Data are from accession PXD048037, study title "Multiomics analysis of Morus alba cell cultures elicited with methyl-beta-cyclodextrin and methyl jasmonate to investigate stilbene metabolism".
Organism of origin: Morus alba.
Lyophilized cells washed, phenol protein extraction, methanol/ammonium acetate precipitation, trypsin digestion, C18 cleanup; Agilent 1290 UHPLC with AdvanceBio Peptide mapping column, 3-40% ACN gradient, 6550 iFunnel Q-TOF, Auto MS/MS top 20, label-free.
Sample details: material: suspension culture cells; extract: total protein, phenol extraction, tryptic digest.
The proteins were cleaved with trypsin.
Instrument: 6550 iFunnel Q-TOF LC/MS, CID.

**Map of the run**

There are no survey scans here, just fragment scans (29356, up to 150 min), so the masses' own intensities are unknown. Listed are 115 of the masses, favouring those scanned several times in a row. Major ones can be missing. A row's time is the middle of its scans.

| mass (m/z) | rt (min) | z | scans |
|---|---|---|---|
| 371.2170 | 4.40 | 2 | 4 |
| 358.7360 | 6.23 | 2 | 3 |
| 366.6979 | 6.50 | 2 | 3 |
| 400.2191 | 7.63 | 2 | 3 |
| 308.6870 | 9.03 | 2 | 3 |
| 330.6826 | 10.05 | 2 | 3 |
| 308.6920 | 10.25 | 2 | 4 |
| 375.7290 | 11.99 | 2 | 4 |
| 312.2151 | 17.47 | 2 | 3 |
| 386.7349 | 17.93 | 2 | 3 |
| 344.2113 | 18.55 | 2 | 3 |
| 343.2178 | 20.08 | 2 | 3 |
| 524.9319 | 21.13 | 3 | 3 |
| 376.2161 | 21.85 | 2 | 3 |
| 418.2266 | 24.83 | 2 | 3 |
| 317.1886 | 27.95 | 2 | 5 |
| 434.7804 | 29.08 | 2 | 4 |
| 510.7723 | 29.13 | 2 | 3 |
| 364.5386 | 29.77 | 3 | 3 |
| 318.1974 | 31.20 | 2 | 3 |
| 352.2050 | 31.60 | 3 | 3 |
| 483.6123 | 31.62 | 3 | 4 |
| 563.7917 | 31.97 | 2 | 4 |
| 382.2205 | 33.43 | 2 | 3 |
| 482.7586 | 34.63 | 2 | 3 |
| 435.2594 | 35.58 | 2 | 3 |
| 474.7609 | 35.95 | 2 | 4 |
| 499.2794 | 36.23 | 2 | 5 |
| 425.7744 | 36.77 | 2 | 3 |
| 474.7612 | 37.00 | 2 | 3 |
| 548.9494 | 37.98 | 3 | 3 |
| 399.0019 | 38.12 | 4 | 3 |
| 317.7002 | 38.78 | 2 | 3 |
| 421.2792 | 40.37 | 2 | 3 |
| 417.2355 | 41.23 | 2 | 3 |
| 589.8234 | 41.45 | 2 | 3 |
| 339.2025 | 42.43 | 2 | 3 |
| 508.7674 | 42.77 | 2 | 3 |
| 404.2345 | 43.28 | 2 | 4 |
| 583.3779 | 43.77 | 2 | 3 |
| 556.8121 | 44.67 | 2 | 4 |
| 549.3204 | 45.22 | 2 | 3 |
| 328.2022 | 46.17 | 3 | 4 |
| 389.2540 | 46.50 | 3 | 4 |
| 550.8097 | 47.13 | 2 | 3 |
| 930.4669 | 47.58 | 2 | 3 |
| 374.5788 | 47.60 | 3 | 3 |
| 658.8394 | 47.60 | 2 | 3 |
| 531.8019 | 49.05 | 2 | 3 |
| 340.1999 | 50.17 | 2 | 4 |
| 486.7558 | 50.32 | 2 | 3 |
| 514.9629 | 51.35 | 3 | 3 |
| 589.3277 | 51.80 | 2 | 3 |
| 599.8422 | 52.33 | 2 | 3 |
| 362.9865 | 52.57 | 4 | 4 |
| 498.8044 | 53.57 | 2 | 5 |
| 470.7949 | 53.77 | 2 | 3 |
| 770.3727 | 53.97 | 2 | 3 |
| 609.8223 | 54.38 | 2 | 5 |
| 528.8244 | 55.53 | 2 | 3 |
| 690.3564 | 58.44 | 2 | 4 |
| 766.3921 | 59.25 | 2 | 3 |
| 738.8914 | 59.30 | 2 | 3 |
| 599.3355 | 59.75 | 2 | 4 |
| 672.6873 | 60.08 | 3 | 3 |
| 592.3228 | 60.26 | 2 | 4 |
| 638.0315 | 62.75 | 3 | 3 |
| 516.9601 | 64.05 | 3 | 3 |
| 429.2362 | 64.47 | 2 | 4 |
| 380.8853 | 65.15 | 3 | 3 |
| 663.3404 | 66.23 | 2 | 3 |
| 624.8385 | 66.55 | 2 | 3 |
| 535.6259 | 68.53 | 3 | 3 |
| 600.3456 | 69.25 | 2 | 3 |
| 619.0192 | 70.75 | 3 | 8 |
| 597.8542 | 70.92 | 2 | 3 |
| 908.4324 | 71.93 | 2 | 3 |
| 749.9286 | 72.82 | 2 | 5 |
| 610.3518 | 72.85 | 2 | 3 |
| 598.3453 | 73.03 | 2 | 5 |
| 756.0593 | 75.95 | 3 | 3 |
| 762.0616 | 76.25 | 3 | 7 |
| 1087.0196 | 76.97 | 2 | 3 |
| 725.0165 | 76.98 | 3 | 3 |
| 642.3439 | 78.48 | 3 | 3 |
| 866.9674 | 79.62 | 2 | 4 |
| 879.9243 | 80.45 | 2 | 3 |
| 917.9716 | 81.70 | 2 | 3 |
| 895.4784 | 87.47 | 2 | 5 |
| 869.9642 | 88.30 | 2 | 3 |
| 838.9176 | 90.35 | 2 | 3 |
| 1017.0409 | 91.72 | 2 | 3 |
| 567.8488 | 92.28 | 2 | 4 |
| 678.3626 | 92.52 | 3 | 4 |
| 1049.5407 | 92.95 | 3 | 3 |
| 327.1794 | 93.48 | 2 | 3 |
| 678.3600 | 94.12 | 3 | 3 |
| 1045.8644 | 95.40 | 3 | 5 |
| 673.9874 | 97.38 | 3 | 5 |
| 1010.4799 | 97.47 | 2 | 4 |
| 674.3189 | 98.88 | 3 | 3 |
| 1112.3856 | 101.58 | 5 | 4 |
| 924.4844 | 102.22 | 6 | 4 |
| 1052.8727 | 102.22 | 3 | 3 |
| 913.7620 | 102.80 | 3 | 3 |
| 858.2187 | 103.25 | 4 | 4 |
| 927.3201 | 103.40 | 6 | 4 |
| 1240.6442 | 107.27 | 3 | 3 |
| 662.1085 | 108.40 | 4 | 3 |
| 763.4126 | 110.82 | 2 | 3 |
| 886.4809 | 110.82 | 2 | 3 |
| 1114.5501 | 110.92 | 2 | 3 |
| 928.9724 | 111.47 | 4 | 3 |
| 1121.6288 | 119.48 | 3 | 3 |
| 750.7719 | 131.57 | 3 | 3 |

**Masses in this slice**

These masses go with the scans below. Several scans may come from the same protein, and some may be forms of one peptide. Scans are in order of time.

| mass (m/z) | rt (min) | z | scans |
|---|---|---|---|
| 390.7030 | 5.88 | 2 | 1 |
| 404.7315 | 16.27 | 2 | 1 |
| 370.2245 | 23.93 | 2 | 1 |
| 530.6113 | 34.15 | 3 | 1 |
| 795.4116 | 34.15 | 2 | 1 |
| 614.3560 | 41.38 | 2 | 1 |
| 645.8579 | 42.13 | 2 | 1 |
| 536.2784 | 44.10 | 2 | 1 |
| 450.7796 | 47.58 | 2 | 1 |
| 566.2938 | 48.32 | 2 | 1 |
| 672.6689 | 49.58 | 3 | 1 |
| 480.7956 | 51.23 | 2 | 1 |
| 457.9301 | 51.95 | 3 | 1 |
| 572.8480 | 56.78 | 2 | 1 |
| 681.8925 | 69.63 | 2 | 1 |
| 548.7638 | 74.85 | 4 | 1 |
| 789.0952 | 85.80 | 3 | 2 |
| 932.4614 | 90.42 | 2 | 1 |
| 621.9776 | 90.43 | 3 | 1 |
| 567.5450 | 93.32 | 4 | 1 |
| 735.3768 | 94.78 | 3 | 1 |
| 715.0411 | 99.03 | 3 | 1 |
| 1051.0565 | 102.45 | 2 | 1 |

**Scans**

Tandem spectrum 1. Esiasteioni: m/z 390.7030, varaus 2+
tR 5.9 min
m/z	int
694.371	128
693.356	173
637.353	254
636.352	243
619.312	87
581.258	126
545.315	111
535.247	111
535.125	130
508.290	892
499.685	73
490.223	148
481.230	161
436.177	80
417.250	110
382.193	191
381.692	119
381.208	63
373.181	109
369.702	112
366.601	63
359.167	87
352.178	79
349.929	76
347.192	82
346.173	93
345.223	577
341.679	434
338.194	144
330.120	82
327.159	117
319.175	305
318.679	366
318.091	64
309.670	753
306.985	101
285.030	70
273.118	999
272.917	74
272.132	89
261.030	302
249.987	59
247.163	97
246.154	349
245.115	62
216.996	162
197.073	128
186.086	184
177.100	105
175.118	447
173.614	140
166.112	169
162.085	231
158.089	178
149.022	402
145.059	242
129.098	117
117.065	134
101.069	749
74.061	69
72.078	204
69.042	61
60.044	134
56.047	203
First choice: SGQYVAR
How sure: 99%
Protein: NAD(P)-binding domain-containing protein (L484_021269, W9SIH0, Morus notabilis)
Peak labels:
y1 175.118
y2 246.154
y3 345.223
y4 508.290
y5 636.352
y5^2 318.679
y6 693.356
y6^2 347.192
b2 145.059
b3 273.118
b4 436.177
b5 535.247
y1-NH3 158.089
y5-NH3 619.312
a1 60.044
a2 117.065
parent-H2O^2 381.692
parent-NH3^2 382.193
GQ internal 186.086
immonium V 72.078
immonium Q 101.069

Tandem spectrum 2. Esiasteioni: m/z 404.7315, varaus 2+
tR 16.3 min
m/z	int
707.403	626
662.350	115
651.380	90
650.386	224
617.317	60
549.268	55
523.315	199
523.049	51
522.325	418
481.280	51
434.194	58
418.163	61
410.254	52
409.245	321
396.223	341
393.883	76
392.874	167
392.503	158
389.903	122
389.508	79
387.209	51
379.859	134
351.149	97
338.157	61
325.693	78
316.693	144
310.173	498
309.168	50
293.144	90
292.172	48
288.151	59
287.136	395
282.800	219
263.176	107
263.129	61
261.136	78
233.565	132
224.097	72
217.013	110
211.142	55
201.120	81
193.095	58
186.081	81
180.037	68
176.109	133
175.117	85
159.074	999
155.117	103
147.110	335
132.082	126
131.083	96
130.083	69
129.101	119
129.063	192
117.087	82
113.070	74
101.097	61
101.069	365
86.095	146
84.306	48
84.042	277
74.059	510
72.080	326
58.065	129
First choice: TGQIVYK
How sure: 99%
Protein: NAD(P)-binding domain-containing protein (L484_021269, W9SIH0, Morus notabilis)
Peak labels:
y1 147.110
y2 310.173
y3 409.245
y4 522.325
y5 650.386
y5^2 325.693
y6 707.403
b2 159.074
b3 287.136
b6 662.350
y1-H2O 129.101
y1-NH3 130.083
y2-NH3 293.144
b5-H2O 481.280
a1 74.059
a2 131.083
parent-NH3^2 396.223
immonium V 72.080
immonium L/I 86.095
immonium Q 101.069

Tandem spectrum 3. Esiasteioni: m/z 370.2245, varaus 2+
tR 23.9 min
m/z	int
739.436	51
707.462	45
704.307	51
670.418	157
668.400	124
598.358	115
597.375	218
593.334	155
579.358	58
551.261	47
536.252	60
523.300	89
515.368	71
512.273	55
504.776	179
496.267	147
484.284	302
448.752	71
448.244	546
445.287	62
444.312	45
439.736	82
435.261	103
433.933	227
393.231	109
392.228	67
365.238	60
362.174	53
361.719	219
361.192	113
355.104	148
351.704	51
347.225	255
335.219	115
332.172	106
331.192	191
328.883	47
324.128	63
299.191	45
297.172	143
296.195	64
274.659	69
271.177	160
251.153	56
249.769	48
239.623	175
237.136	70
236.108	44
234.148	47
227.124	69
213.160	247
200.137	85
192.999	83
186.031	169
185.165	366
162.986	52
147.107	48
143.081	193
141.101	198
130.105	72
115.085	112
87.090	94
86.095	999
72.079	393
First choice: AALHLSK
How sure: 90%
Protein: Adenosylhomocysteinase (L484_026840, W9R5W4, Morus notabilis)
Peak labels:
y2 234.148
y3 347.225
y4 484.284
y5 597.375
y5^2 299.191
y6 668.400
b2 143.081
b4 393.231
b6 593.334
b6^2 297.172
y5-H2O 579.358
a2 115.085
parent-NH3^2 361.719
immonium L/I 86.095

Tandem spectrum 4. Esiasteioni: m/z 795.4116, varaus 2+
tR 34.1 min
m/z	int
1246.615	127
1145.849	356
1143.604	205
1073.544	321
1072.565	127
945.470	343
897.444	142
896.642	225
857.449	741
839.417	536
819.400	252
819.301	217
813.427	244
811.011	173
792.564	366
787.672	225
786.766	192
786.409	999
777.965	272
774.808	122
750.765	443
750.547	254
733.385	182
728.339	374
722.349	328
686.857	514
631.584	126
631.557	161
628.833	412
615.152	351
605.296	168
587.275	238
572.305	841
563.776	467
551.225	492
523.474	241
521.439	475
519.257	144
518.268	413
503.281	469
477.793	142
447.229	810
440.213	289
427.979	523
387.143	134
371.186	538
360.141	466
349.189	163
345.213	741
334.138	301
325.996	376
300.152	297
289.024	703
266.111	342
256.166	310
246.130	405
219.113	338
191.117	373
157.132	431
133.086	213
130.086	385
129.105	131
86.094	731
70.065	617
First choice: AFDLASKPEGAGTPTK
How sure: 99%
Protein: NAD(P)-binding domain-containing protein (L484_021269, W9SIH0, Morus notabilis)
Peak labels:
y3 345.213
y5 503.281
y9 857.449
y11 1072.565
y12 1143.604
y12^2 572.305
b2 219.113
b3 334.138
b4 447.229
b5 518.268
b6 605.296
b7 733.385
b15^2 722.349
y1-NH3 130.086
y9-H2O 839.417
b6-H2O 587.275
b8-NH3 813.427
b12-H2O^2 563.776
a2 191.117
parent-H2O^2 786.409
immonium P 70.065
immonium L/I 86.094

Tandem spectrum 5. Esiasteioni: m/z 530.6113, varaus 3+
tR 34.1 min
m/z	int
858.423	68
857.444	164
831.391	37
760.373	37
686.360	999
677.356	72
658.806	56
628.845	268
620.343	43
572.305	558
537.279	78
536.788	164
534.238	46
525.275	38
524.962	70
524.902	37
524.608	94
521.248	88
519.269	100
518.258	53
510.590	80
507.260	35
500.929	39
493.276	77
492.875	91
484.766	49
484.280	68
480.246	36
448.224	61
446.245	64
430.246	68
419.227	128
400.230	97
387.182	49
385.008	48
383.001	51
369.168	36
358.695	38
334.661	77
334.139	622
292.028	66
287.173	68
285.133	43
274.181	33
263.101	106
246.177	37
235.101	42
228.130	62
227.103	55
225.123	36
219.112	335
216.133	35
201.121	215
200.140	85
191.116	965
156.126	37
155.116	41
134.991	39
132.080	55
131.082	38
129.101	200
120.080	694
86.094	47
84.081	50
The same neutral mass as scan 4, at another charge and at about the same time. Shared peaks include scan 4's b2, b3, b5, y9 and y12^2.
First choice: AFDLASKPEGAGTPTK
How sure: 99%
Protein: NAD(P)-binding domain-containing protein (L484_021269, W9SIH0, Morus notabilis)
Peak labels:
y8 760.373
y9 857.444
y10^2 493.276
y11^2 536.788
y12^2 572.305
y13^2 628.845
y14^2 686.360
b2 219.112
b3 334.139
b5 518.258
b9^2 480.246
y1-H2O 129.101
y13-NH3^2 620.343
y14-H2O^2 677.356
a2 191.116
parent-H2O^3 524.608
SK internal 216.133
PE internal 227.103
FD internal 263.101
ASK internal 287.173
immonium K-NH3 84.081
immonium L/I 86.094
immonium F 120.080

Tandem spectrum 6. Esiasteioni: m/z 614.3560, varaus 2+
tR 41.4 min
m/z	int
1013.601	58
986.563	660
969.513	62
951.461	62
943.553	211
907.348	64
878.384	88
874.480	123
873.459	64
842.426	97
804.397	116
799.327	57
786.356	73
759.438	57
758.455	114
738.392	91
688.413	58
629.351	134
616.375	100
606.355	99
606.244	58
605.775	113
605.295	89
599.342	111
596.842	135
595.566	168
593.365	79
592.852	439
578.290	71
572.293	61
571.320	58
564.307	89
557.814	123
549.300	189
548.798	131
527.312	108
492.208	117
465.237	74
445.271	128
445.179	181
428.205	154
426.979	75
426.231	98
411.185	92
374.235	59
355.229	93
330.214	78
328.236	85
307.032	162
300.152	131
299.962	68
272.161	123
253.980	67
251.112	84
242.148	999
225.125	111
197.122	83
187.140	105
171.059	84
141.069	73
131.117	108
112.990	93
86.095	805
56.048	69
First choice: IQIDAAK[Carbamyl]AAGVK
How sure: 90%
Protein: NAD(P)-binding domain-containing protein (L484_021269, W9SIH0, Morus notabilis)
Peak labels:
y4 374.235
y5 445.271
y6 616.375
y8 758.455
y9 873.459
y10 986.563
y11^2 557.814
b2 242.148
b3 355.229
y6-NH3 599.342
y10-NH3 969.513
y11-H2O^2 548.798
y11-NH3^2 549.300
b2-NH3 225.125
IDA internal 300.152
immonium L/I 86.095

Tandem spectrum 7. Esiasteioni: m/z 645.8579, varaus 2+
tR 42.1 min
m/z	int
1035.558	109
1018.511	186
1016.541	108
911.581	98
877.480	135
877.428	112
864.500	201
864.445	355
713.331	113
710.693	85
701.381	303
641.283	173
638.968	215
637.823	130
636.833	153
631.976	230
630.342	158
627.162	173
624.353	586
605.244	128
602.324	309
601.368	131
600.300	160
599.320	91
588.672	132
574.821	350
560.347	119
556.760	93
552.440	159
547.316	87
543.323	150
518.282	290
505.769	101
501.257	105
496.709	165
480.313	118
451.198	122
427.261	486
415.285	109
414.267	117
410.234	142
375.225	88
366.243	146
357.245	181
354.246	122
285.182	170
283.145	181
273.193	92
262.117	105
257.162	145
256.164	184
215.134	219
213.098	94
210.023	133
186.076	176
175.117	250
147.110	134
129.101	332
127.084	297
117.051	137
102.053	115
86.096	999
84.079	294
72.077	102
First choice: no reliable match

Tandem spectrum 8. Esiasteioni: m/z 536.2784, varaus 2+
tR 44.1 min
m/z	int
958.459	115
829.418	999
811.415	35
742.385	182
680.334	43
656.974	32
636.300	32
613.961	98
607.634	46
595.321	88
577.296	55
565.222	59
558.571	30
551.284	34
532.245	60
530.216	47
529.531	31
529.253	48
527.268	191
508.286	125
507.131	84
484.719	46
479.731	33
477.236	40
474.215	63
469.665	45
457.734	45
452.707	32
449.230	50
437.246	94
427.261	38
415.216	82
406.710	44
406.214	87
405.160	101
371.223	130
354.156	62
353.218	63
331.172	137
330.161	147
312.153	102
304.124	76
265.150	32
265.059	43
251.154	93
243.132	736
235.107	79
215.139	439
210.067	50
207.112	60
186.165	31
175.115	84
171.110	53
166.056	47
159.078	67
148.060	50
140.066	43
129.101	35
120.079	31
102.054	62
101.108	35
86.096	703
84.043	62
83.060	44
First choice: LESFSAVYR
How sure: 99%
Protein: 40S ribosomal protein S7 (L484_019950, W9R7J6, Morus notabilis)
Peak labels:
y3 437.246
y4 508.286
y5 595.321
y6 742.385
y7 829.418
y7^2 415.216
y8 958.459
y8^2 479.731
b2 243.132
b3 330.161
b4 477.236
y7-H2O 811.415
y7-H2O^2 406.214
b3-H2O 312.153
a2 215.139
parent-H2O^2 527.268
AV internal 171.110
SF-CO internal 207.112
SF internal 235.107
immonium E-H2O 84.043
immonium L/I 86.096
immonium E 102.054
immonium F 120.079

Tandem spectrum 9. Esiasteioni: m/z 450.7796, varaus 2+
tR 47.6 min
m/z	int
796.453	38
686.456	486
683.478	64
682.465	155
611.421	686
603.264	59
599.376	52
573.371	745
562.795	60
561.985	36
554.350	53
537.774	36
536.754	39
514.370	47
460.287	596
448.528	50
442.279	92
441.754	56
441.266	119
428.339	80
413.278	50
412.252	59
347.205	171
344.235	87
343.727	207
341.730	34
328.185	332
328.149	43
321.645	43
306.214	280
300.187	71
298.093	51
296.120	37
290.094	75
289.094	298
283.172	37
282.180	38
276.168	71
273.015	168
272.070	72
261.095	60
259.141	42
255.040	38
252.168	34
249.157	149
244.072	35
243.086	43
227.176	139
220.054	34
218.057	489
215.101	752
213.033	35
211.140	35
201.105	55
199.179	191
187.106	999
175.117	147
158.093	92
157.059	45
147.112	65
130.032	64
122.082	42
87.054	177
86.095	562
First choice: DVILIATR
How sure: 99%
Protein: 40S ribosomal protein S7 (L484_019950, W9R7J6, Morus notabilis)
Peak labels:
y1 175.117
y2 276.168
y3 347.205
y4 460.287
y5 573.371
y6 686.456
y6^2 343.727
b2 215.101
b3 328.185
b4 441.266
b5 554.350
y1-NH3 158.093
y2-NH3 259.141
y4-H2O 442.279
a2 187.106
a3 300.187
IL-CO internal 199.179
IL internal 227.176
immonium L/I 86.095

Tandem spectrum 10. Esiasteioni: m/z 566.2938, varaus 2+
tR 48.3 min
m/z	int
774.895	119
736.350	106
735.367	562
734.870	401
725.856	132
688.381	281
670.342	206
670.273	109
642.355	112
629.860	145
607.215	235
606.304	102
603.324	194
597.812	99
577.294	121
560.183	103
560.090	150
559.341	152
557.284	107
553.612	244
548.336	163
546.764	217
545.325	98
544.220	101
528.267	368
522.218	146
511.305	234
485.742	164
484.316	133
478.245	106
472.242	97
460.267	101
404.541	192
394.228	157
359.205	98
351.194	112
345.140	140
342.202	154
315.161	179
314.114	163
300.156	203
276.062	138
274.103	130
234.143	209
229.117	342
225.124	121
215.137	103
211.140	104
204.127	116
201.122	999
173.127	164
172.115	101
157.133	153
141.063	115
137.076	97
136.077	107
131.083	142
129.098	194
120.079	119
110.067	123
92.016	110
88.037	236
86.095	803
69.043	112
First choice: GTDAVEILEGK
How sure: 85%
Protein: Dynamin-related protein 5A (L484_002239, W9RMA5, Morus notabilis)
Peak labels:
y5 559.341
y6 688.381
y7^2 394.228
b3 274.103
b4 345.140
y3-H2O 315.161
b2-H2O 141.063
parent-H2O^2 557.284
immonium L/I 86.095

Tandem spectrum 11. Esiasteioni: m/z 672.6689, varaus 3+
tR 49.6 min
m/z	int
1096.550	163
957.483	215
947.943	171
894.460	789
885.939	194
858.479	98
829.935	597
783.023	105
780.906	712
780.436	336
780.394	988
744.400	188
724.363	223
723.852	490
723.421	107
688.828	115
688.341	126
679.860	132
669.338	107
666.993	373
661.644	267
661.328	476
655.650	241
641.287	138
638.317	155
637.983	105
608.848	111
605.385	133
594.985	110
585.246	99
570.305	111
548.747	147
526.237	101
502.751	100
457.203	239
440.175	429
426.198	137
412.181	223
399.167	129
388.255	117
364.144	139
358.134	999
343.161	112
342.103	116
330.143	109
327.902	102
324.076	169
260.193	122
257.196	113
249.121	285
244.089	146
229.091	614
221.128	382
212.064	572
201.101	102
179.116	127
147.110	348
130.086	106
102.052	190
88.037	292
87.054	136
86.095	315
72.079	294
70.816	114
First choice: NNEVLAEEISERDEGALK
How sure: 90%
Protein: DNA repair protein recA-3-like protein (L484_027294, W9QJR4, Morus notabilis)
Peak labels:
y1 147.110
y2 260.193
y4 388.255
y9^2 502.751
y12^2 688.341
y13^2 723.852
y14^2 780.394
y15^2 829.935
y16^2 894.460
b2 229.091
b3 358.134
b4 457.203
y1-NH3 130.086
y16-NH3^2 885.939
b2-NH3 212.064
b4-NH3 440.175
a1 87.054
a2 201.101
a3 330.143
parent-NH3^3 666.993
NEV internal 343.161
immonium V 72.079
immonium L/I 86.095
immonium D 88.037

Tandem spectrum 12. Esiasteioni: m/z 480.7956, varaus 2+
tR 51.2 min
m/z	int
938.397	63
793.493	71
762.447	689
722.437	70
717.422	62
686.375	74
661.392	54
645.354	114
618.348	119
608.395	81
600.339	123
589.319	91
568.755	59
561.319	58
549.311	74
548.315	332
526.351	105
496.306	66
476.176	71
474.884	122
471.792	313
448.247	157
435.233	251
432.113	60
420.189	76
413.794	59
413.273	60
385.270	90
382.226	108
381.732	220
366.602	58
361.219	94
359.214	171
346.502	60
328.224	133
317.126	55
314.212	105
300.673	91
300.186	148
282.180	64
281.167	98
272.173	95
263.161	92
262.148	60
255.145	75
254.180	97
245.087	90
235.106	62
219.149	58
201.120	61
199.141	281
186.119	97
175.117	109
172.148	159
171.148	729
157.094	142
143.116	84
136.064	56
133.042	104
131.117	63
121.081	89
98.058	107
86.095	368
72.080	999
First choice: VVTLLYPR
How sure: 99%
Protein: Putative quinone-oxidoreductase-like protein (L484_015811, W9RDN0, Morus notabilis)
Peak labels:
y1 175.117
y2 272.173
y3 435.233
y4 548.315
y5 661.392
y6 762.447
y6^2 381.732
b2 199.141
b3 300.186
b4 413.273
b5 526.351
y2-NH3 255.145
b3-H2O 282.180
a2 171.148
parent-H2O^2 471.792
VT internal 201.120
immonium V 72.080
immonium L/I 86.095

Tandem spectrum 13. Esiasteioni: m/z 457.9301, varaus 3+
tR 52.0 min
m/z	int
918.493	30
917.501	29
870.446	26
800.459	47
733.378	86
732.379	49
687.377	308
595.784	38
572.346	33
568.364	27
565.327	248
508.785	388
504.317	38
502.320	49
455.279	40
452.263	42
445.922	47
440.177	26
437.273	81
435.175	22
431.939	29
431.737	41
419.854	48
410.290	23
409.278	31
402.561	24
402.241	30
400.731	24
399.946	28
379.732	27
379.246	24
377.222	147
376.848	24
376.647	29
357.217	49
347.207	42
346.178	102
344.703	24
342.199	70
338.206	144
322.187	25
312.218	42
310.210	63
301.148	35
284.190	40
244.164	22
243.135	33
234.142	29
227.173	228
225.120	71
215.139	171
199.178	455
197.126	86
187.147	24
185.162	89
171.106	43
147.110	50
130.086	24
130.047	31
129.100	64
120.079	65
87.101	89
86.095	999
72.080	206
First choice: ELLVGKDDELLK
How sure: 99%
Protein: NAD(P)-binding domain-containing protein (L484_021269, W9SIH0, Morus notabilis)
Peak labels:
y1 147.110
y3^2 187.147
y4 502.320
y6 732.379
y8 917.501
y9^2 508.785
y10^2 565.327
y10^3 377.222
b2 243.135
b4 455.279
b8 870.446
y1-NH3 130.086
b2-H2O 225.120
b3-H2O 338.206
b4-H2O 437.273
a2 215.139
GKD internal 301.148
immonium V 72.080
immonium L/I 86.095

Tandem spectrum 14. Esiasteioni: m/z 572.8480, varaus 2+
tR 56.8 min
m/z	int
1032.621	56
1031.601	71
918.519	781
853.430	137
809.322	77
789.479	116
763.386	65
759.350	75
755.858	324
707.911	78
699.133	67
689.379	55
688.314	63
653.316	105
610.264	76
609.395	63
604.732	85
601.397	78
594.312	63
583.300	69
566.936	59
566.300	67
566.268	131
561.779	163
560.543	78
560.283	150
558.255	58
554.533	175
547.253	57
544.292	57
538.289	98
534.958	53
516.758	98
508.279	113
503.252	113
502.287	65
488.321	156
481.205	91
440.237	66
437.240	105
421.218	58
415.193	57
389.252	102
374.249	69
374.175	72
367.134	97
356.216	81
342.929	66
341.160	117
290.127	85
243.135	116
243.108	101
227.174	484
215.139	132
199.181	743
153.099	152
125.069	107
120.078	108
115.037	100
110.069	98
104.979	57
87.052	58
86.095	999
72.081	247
First choice: LIESTLVTIR
How sure: 95%
Protein: Dynamin-related protein 5A (L484_002239, W9RMA5, Morus notabilis)
Peak labels:
y3 389.252
y4 488.321
y5 601.397
y7 789.479
y8 918.519
y9 1031.601
b2 227.174
b3 356.216
b5 544.292
a2 199.181
TL internal 215.139
immonium V 72.081
immonium L/I 86.095

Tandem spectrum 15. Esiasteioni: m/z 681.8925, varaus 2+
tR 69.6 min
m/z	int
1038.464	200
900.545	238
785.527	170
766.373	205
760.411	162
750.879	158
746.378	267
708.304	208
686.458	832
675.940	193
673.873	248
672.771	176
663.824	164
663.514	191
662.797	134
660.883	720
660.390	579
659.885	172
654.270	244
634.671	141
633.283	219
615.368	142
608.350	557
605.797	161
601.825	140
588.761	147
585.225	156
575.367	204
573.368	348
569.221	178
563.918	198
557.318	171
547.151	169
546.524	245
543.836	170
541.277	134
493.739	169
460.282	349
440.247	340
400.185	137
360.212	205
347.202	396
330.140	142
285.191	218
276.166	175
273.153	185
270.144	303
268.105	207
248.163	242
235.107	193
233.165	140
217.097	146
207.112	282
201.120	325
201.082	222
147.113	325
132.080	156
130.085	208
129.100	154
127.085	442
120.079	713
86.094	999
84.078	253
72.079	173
Compared with scan 9, this peptide measures about 462.23 Da heavier. Recurring here: scan 9's y2, y3, y4, y5 and y6.
First choice: FSGK[Carbamyl]DVILIATR
How sure: 90%
Protein: 40S ribosomal protein S7 (L484_019950, W9R7J6, Morus notabilis)
Peak labels:
y2 276.166
y3 347.202
y4 460.282
y5 573.368
y6 686.458
y7 785.527
y8 900.545
y11^2 608.350
b2 235.107
b2-H2O 217.097
a2 207.112
immonium V 72.079
immonium L/I 86.094
immonium F 120.079

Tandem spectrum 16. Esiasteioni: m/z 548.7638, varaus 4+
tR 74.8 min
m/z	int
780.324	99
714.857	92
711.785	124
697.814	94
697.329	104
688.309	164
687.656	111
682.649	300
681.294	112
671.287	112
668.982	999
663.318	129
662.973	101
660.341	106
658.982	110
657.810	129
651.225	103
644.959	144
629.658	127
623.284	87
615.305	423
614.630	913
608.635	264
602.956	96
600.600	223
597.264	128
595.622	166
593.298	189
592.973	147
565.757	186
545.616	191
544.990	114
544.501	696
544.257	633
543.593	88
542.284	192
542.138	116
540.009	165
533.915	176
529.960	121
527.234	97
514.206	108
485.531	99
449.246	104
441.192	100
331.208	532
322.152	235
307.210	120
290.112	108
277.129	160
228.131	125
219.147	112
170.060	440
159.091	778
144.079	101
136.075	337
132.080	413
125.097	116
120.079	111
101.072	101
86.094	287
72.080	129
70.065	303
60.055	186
First choice: unidentified

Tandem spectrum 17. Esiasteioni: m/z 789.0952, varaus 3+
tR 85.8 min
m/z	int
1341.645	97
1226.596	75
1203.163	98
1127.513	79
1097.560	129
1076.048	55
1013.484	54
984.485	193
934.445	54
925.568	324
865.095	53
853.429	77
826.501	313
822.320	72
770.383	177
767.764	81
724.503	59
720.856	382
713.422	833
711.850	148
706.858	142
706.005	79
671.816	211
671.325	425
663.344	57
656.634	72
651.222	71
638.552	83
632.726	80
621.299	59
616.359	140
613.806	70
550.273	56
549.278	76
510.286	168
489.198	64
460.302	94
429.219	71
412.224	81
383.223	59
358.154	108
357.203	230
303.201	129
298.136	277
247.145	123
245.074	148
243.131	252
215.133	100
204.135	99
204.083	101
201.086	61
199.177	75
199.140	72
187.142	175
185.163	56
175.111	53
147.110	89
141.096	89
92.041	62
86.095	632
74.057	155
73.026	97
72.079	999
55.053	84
First choice: TLTTVHEAMLEDVVLPAEIVGK
How sure: 99%
Protein: 40S ribosomal protein S7 (L484_019950, W9R7J6, Morus notabilis)
Peak labels:
y1 147.110
y2 204.135
y3 303.201
y6 616.359
y7 713.422
y8 826.501
y9 925.568
b8 853.429
b9 984.485
b10 1097.560
b10^2 549.278
b11 1226.596
b11^2 613.806
b12 1341.645
b12^2 671.325
b13^2 720.856
b14^2 770.383
b13-H2O^2 711.850
a2 187.142
EA internal 201.086
LE internal 243.131
ED internal 245.074
PAE internal 298.136
MLED internal 489.198
immonium V 72.079
immonium L/I 86.095

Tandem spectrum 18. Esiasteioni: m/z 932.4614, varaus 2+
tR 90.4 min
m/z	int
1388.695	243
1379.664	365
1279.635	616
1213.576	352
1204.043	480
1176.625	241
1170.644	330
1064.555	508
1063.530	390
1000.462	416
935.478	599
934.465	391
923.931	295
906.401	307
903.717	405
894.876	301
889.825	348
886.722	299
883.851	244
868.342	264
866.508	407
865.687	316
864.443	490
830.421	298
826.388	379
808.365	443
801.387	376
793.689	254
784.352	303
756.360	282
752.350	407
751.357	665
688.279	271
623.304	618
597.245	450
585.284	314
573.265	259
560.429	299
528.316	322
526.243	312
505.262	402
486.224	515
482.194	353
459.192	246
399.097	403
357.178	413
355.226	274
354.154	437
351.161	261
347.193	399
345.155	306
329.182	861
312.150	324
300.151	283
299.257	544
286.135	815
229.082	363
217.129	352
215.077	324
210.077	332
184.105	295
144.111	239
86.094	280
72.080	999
First choice: ADVAEVCIQALQFEEAK
How sure: 99%
Protein: NAD(P)-binding domain-containing protein (L484_021269, W9SIH0, Morus notabilis)
Peak labels:
y3 347.193
y5 623.304
y6 751.357
y7 864.443
y8 935.478
y9 1063.530
y10 1176.625
y11 1279.635
b3 286.135
b4 357.178
b5 486.224
b6 585.284
b8 801.387
b10 1000.462
b13 1388.695
y3-H2O 329.182
y15-H2O^2 830.421
parent-NH3^2 923.931
immonium V 72.080
immonium L/I 86.094

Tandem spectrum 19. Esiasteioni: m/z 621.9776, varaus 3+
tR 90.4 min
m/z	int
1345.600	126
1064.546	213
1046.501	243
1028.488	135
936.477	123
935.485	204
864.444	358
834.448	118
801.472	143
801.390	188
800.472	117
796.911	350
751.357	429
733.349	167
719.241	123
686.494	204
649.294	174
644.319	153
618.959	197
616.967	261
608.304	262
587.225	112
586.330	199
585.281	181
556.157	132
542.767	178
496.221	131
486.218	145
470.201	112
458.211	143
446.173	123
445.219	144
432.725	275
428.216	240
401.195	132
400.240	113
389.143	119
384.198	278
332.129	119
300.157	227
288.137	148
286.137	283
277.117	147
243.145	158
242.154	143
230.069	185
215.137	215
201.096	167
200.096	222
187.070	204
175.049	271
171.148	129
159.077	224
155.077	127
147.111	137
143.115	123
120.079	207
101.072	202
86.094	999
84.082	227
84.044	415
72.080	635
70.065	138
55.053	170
Same neutral mass as scan 18, in a different charge state and at about the same time. Recurring here: that scan's b3, b5, b6, b8, y6, y7 and y8.
First choice: ADVAEVCIQALQFEEAK
How sure: 99%
Protein: NAD(P)-binding domain-containing protein (L484_021269, W9SIH0, Morus notabilis)
Peak labels:
y1 147.111
y6 751.357
y7 864.444
y7^2 432.725
y8 935.485
b2 187.070
b3 286.137
b5 486.218
b6 585.281
b8 801.390
y6-H2O 733.349
y9-NH3 1046.501
a2 159.077
immonium V 72.080
immonium E-H2O 84.044
immonium K-NH3 84.082
immonium L/I 86.094
immonium F 120.079

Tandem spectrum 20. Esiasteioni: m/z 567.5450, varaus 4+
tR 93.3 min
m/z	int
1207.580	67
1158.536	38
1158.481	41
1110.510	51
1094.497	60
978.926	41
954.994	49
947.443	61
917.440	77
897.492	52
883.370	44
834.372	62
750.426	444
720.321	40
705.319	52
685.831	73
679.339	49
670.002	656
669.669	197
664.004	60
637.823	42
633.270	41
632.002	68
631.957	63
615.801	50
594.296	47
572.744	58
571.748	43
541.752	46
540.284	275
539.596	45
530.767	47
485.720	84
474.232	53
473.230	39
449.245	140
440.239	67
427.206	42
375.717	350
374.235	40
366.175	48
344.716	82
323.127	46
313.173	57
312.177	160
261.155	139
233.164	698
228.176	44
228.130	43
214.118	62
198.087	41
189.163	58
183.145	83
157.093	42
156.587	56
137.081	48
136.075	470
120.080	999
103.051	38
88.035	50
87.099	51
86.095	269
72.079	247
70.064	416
First choice: FIINDKDFDVYFPILDHR
How sure: 99%
Protein: 30S ribosomal protein S9 (L484_002751, W9QBL3, Morus notabilis)
Peak labels:
y2 312.177
y3 427.206
y4 540.284
y6 750.426
y6^2 375.717
y7 897.492
y7^2 449.245
y10^2 637.823
y15^2 947.443
y15^4 474.232
y16^3 669.669
b2 261.155
b3 374.235
b10 1207.580
b11^2 685.831
y7-H2O^2 440.239
a2 233.164
LDH internal 366.175
immonium P 70.064
immonium V 72.079
immonium L/I 86.095
immonium F 120.080
immonium Y 136.075
immonium L/I M+1 87.099

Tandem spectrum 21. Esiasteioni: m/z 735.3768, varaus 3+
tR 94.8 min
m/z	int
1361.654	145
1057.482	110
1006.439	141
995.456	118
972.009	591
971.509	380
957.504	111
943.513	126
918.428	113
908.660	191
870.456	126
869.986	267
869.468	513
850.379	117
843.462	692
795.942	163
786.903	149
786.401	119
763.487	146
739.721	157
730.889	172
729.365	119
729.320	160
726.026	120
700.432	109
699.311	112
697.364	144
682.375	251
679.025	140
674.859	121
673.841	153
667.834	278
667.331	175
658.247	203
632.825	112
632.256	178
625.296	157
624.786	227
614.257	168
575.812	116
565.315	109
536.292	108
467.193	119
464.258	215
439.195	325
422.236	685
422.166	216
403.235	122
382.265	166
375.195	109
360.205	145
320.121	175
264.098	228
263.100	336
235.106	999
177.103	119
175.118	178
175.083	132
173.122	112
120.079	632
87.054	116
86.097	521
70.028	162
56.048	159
First choice: DFGFFQVVNHGIPLETLDR
How sure: 99%
Protein: 1-aminocyclopropane-1-carboxylate oxidase-1-like protein (L484_004435, W9S808, Morus notabilis)
Peak labels:
y1 175.118
y3 403.235
y7 843.462
y7^2 422.236
y10^2 575.812
y11^2 632.825
y12^2 682.375
y14^2 795.942
y15^2 869.468
y17^2 971.509
b2 263.100
b3 320.121
b4 467.193
b5 614.257
b11^2 624.786
b12 1361.654
b14^2 786.401
a2 235.106
a4 439.195
parent-H2O^3 729.365
immonium L/I 86.097
immonium N 87.054
immonium F 120.079
b14^2 M+1 786.903
y17^2 M+1 972.009

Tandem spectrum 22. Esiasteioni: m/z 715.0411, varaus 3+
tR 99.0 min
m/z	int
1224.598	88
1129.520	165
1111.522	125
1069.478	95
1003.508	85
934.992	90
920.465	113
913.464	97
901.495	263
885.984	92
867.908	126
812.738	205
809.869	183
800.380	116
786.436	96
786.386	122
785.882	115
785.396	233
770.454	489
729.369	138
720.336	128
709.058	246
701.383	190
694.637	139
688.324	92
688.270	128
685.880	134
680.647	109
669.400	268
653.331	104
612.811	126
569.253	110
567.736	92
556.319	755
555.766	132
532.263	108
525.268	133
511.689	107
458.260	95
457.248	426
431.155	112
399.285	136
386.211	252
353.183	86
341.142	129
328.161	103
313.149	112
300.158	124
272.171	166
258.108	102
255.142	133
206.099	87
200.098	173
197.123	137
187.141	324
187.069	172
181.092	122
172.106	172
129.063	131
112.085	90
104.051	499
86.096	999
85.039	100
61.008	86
First choice: AGELTAQELDTLMTIVANPR
How sure: 99%
Protein: 40S ribosomal protein S18 (L484_004459, W9QUI9, Morus notabilis)
Peak labels:
y2 272.171
y3 386.211
y4 457.248
y5 556.319
y6 669.400
y7 770.454
y8 901.495
b3 258.108
b8 800.380
b9 913.464
b11 1129.520
y2-NH3 255.142
y17-NH3^2 934.992
b4-H2O 353.183
b6-H2O 525.268
b7-H2O 653.331
b11-H2O 1111.522
b12-H2O 1224.598
immonium L/I 86.096
immonium M 104.051
immonium R-NH3 112.085

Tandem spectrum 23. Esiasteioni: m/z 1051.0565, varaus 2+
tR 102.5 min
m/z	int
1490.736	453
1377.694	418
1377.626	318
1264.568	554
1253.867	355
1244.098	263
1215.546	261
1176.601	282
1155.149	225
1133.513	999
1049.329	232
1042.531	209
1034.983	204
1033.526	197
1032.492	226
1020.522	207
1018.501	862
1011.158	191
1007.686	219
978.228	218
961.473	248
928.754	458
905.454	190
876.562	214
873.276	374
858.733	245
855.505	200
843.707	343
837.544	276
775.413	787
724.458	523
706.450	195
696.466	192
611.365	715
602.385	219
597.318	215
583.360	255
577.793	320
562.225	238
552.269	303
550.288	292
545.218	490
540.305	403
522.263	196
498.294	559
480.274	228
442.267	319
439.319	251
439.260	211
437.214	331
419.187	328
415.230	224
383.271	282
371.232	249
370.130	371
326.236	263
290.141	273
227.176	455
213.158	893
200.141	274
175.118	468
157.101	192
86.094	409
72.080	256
First choice: VLLGDILLMDGGEPQLFDR
How sure: 99%
Protein: Arginine biosynthesis bifunctional protein ArgJ, chloroplastic (L484_014761, W9QLY8, Morus notabilis)
Peak labels:
y1 175.118
y2 290.141
y3 437.214
y4 550.288
y6 775.413
y8 961.473
y9 1018.501
y10 1133.513
y11 1264.568
y12 1377.626
y13 1490.736
b2 213.158
b4 383.271
b5 498.294
b6 611.365
b7 724.458
b8 837.544
b5-H2O 480.274
b7-H2O 706.450
a7 696.466
parent-NH3^2 1042.531
LL internal 227.176
immonium V 72.080
immonium L/I 86.094

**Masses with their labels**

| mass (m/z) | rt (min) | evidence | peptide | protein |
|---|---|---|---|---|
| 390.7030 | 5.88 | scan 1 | SGQYVAR | NAD(P)-binding domain-containing protein (W9SIH0) |
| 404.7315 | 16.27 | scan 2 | TGQIVYK | NAD(P)-binding domain-containing protein (W9SIH0) |
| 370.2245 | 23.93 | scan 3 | AALHLSK | Adenosylhomocysteinase (W9R5W4) |
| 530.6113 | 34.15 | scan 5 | AFDLASKPEGAGTPTK | NAD(P)-binding domain-containing protein (W9SIH0) |
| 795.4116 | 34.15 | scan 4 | AFDLASKPEGAGTPTK | NAD(P)-binding domain-containing protein (W9SIH0) |
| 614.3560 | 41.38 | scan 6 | IQIDAAK[Carbamyl]AAGVK | NAD(P)-binding domain-containing protein (W9SIH0) |
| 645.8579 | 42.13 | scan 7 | unknown | - |
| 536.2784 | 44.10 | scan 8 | LESFSAVYR | 40S ribosomal protein S7 (W9R7J6) |
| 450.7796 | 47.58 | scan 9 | DVILIATR | 40S ribosomal protein S7 (W9R7J6) |
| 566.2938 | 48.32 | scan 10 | GTDAVEILEGK | Dynamin-related protein 5A (W9RMA5) |
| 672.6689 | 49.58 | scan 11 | NNEVLAEEISERDEGALK | DNA repair protein recA-3-like protein (W9QJR4) |
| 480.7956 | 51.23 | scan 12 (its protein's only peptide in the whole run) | VVTLLYPR | Putative quinone-oxidoreductase-like protein (W9RDN0) (rests on one peptide) |
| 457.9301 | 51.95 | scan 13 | ELLVGKDDELLK | NAD(P)-binding domain-containing protein (W9SIH0) |
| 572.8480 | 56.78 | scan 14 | LIESTLVTIR | Dynamin-related protein 5A (W9RMA5) |
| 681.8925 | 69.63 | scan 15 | FSGK[Carbamyl]DVILIATR | 40S ribosomal protein S7 (W9R7J6) |
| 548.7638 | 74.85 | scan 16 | unknown | - |
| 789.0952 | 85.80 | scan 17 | TLTTVHEAMLEDVVLPAEIVGK | 40S ribosomal protein S7 (W9R7J6) |
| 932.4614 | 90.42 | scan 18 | ADVAEVCIQALQFEEAK | NAD(P)-binding domain-containing protein (W9SIH0) |
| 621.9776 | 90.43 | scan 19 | ADVAEVCIQALQFEEAK | NAD(P)-binding domain-containing protein (W9SIH0) |
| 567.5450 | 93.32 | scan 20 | FIINDKDFDVYFPILDHR | 30S ribosomal protein S9 (W9QBL3) |
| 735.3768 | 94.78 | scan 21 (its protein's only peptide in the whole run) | DFGFFQVVNHGIPLETLDR | 1-aminocyclopropane-1-carboxylate oxidase-1-like protein (W9S808) (rests on one peptide) |
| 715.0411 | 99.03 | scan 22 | AGELTAQELDTLMTIVANPR | 40S ribosomal protein S18 (W9QUI9) |
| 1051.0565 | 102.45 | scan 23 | VLLGDILLMDGGEPQLFDR | Arginine biosynthesis bifunctional protein ArgJ, chloroplastic (W9QLY8) |

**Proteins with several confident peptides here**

- Scans 1, 2, 4, 5, 6, 13, 18 and 19: 6 peptides of NAD(P)-binding domain-containing protein (L484_021269, W9SIH0, Morus notabilis). These scans cover residues 86-92, 98-104, 185-196, 256-267, 276-292 and 295-310 of its 323 residues.
- Scans 8, 9, 15 and 17: 4 peptides of 40S ribosomal protein S7 (L484_019950, W9R7J6, Morus notabilis). These scans cover residues 88-99, 118-139 and 167-175 of its 191 residues.
- Scans 10 and 14: 2 peptides of Dynamin-related protein 5A (L484_002239, W9RMA5, Morus notabilis). These scans cover residues 219-229 and 410-419 of its 610 residues.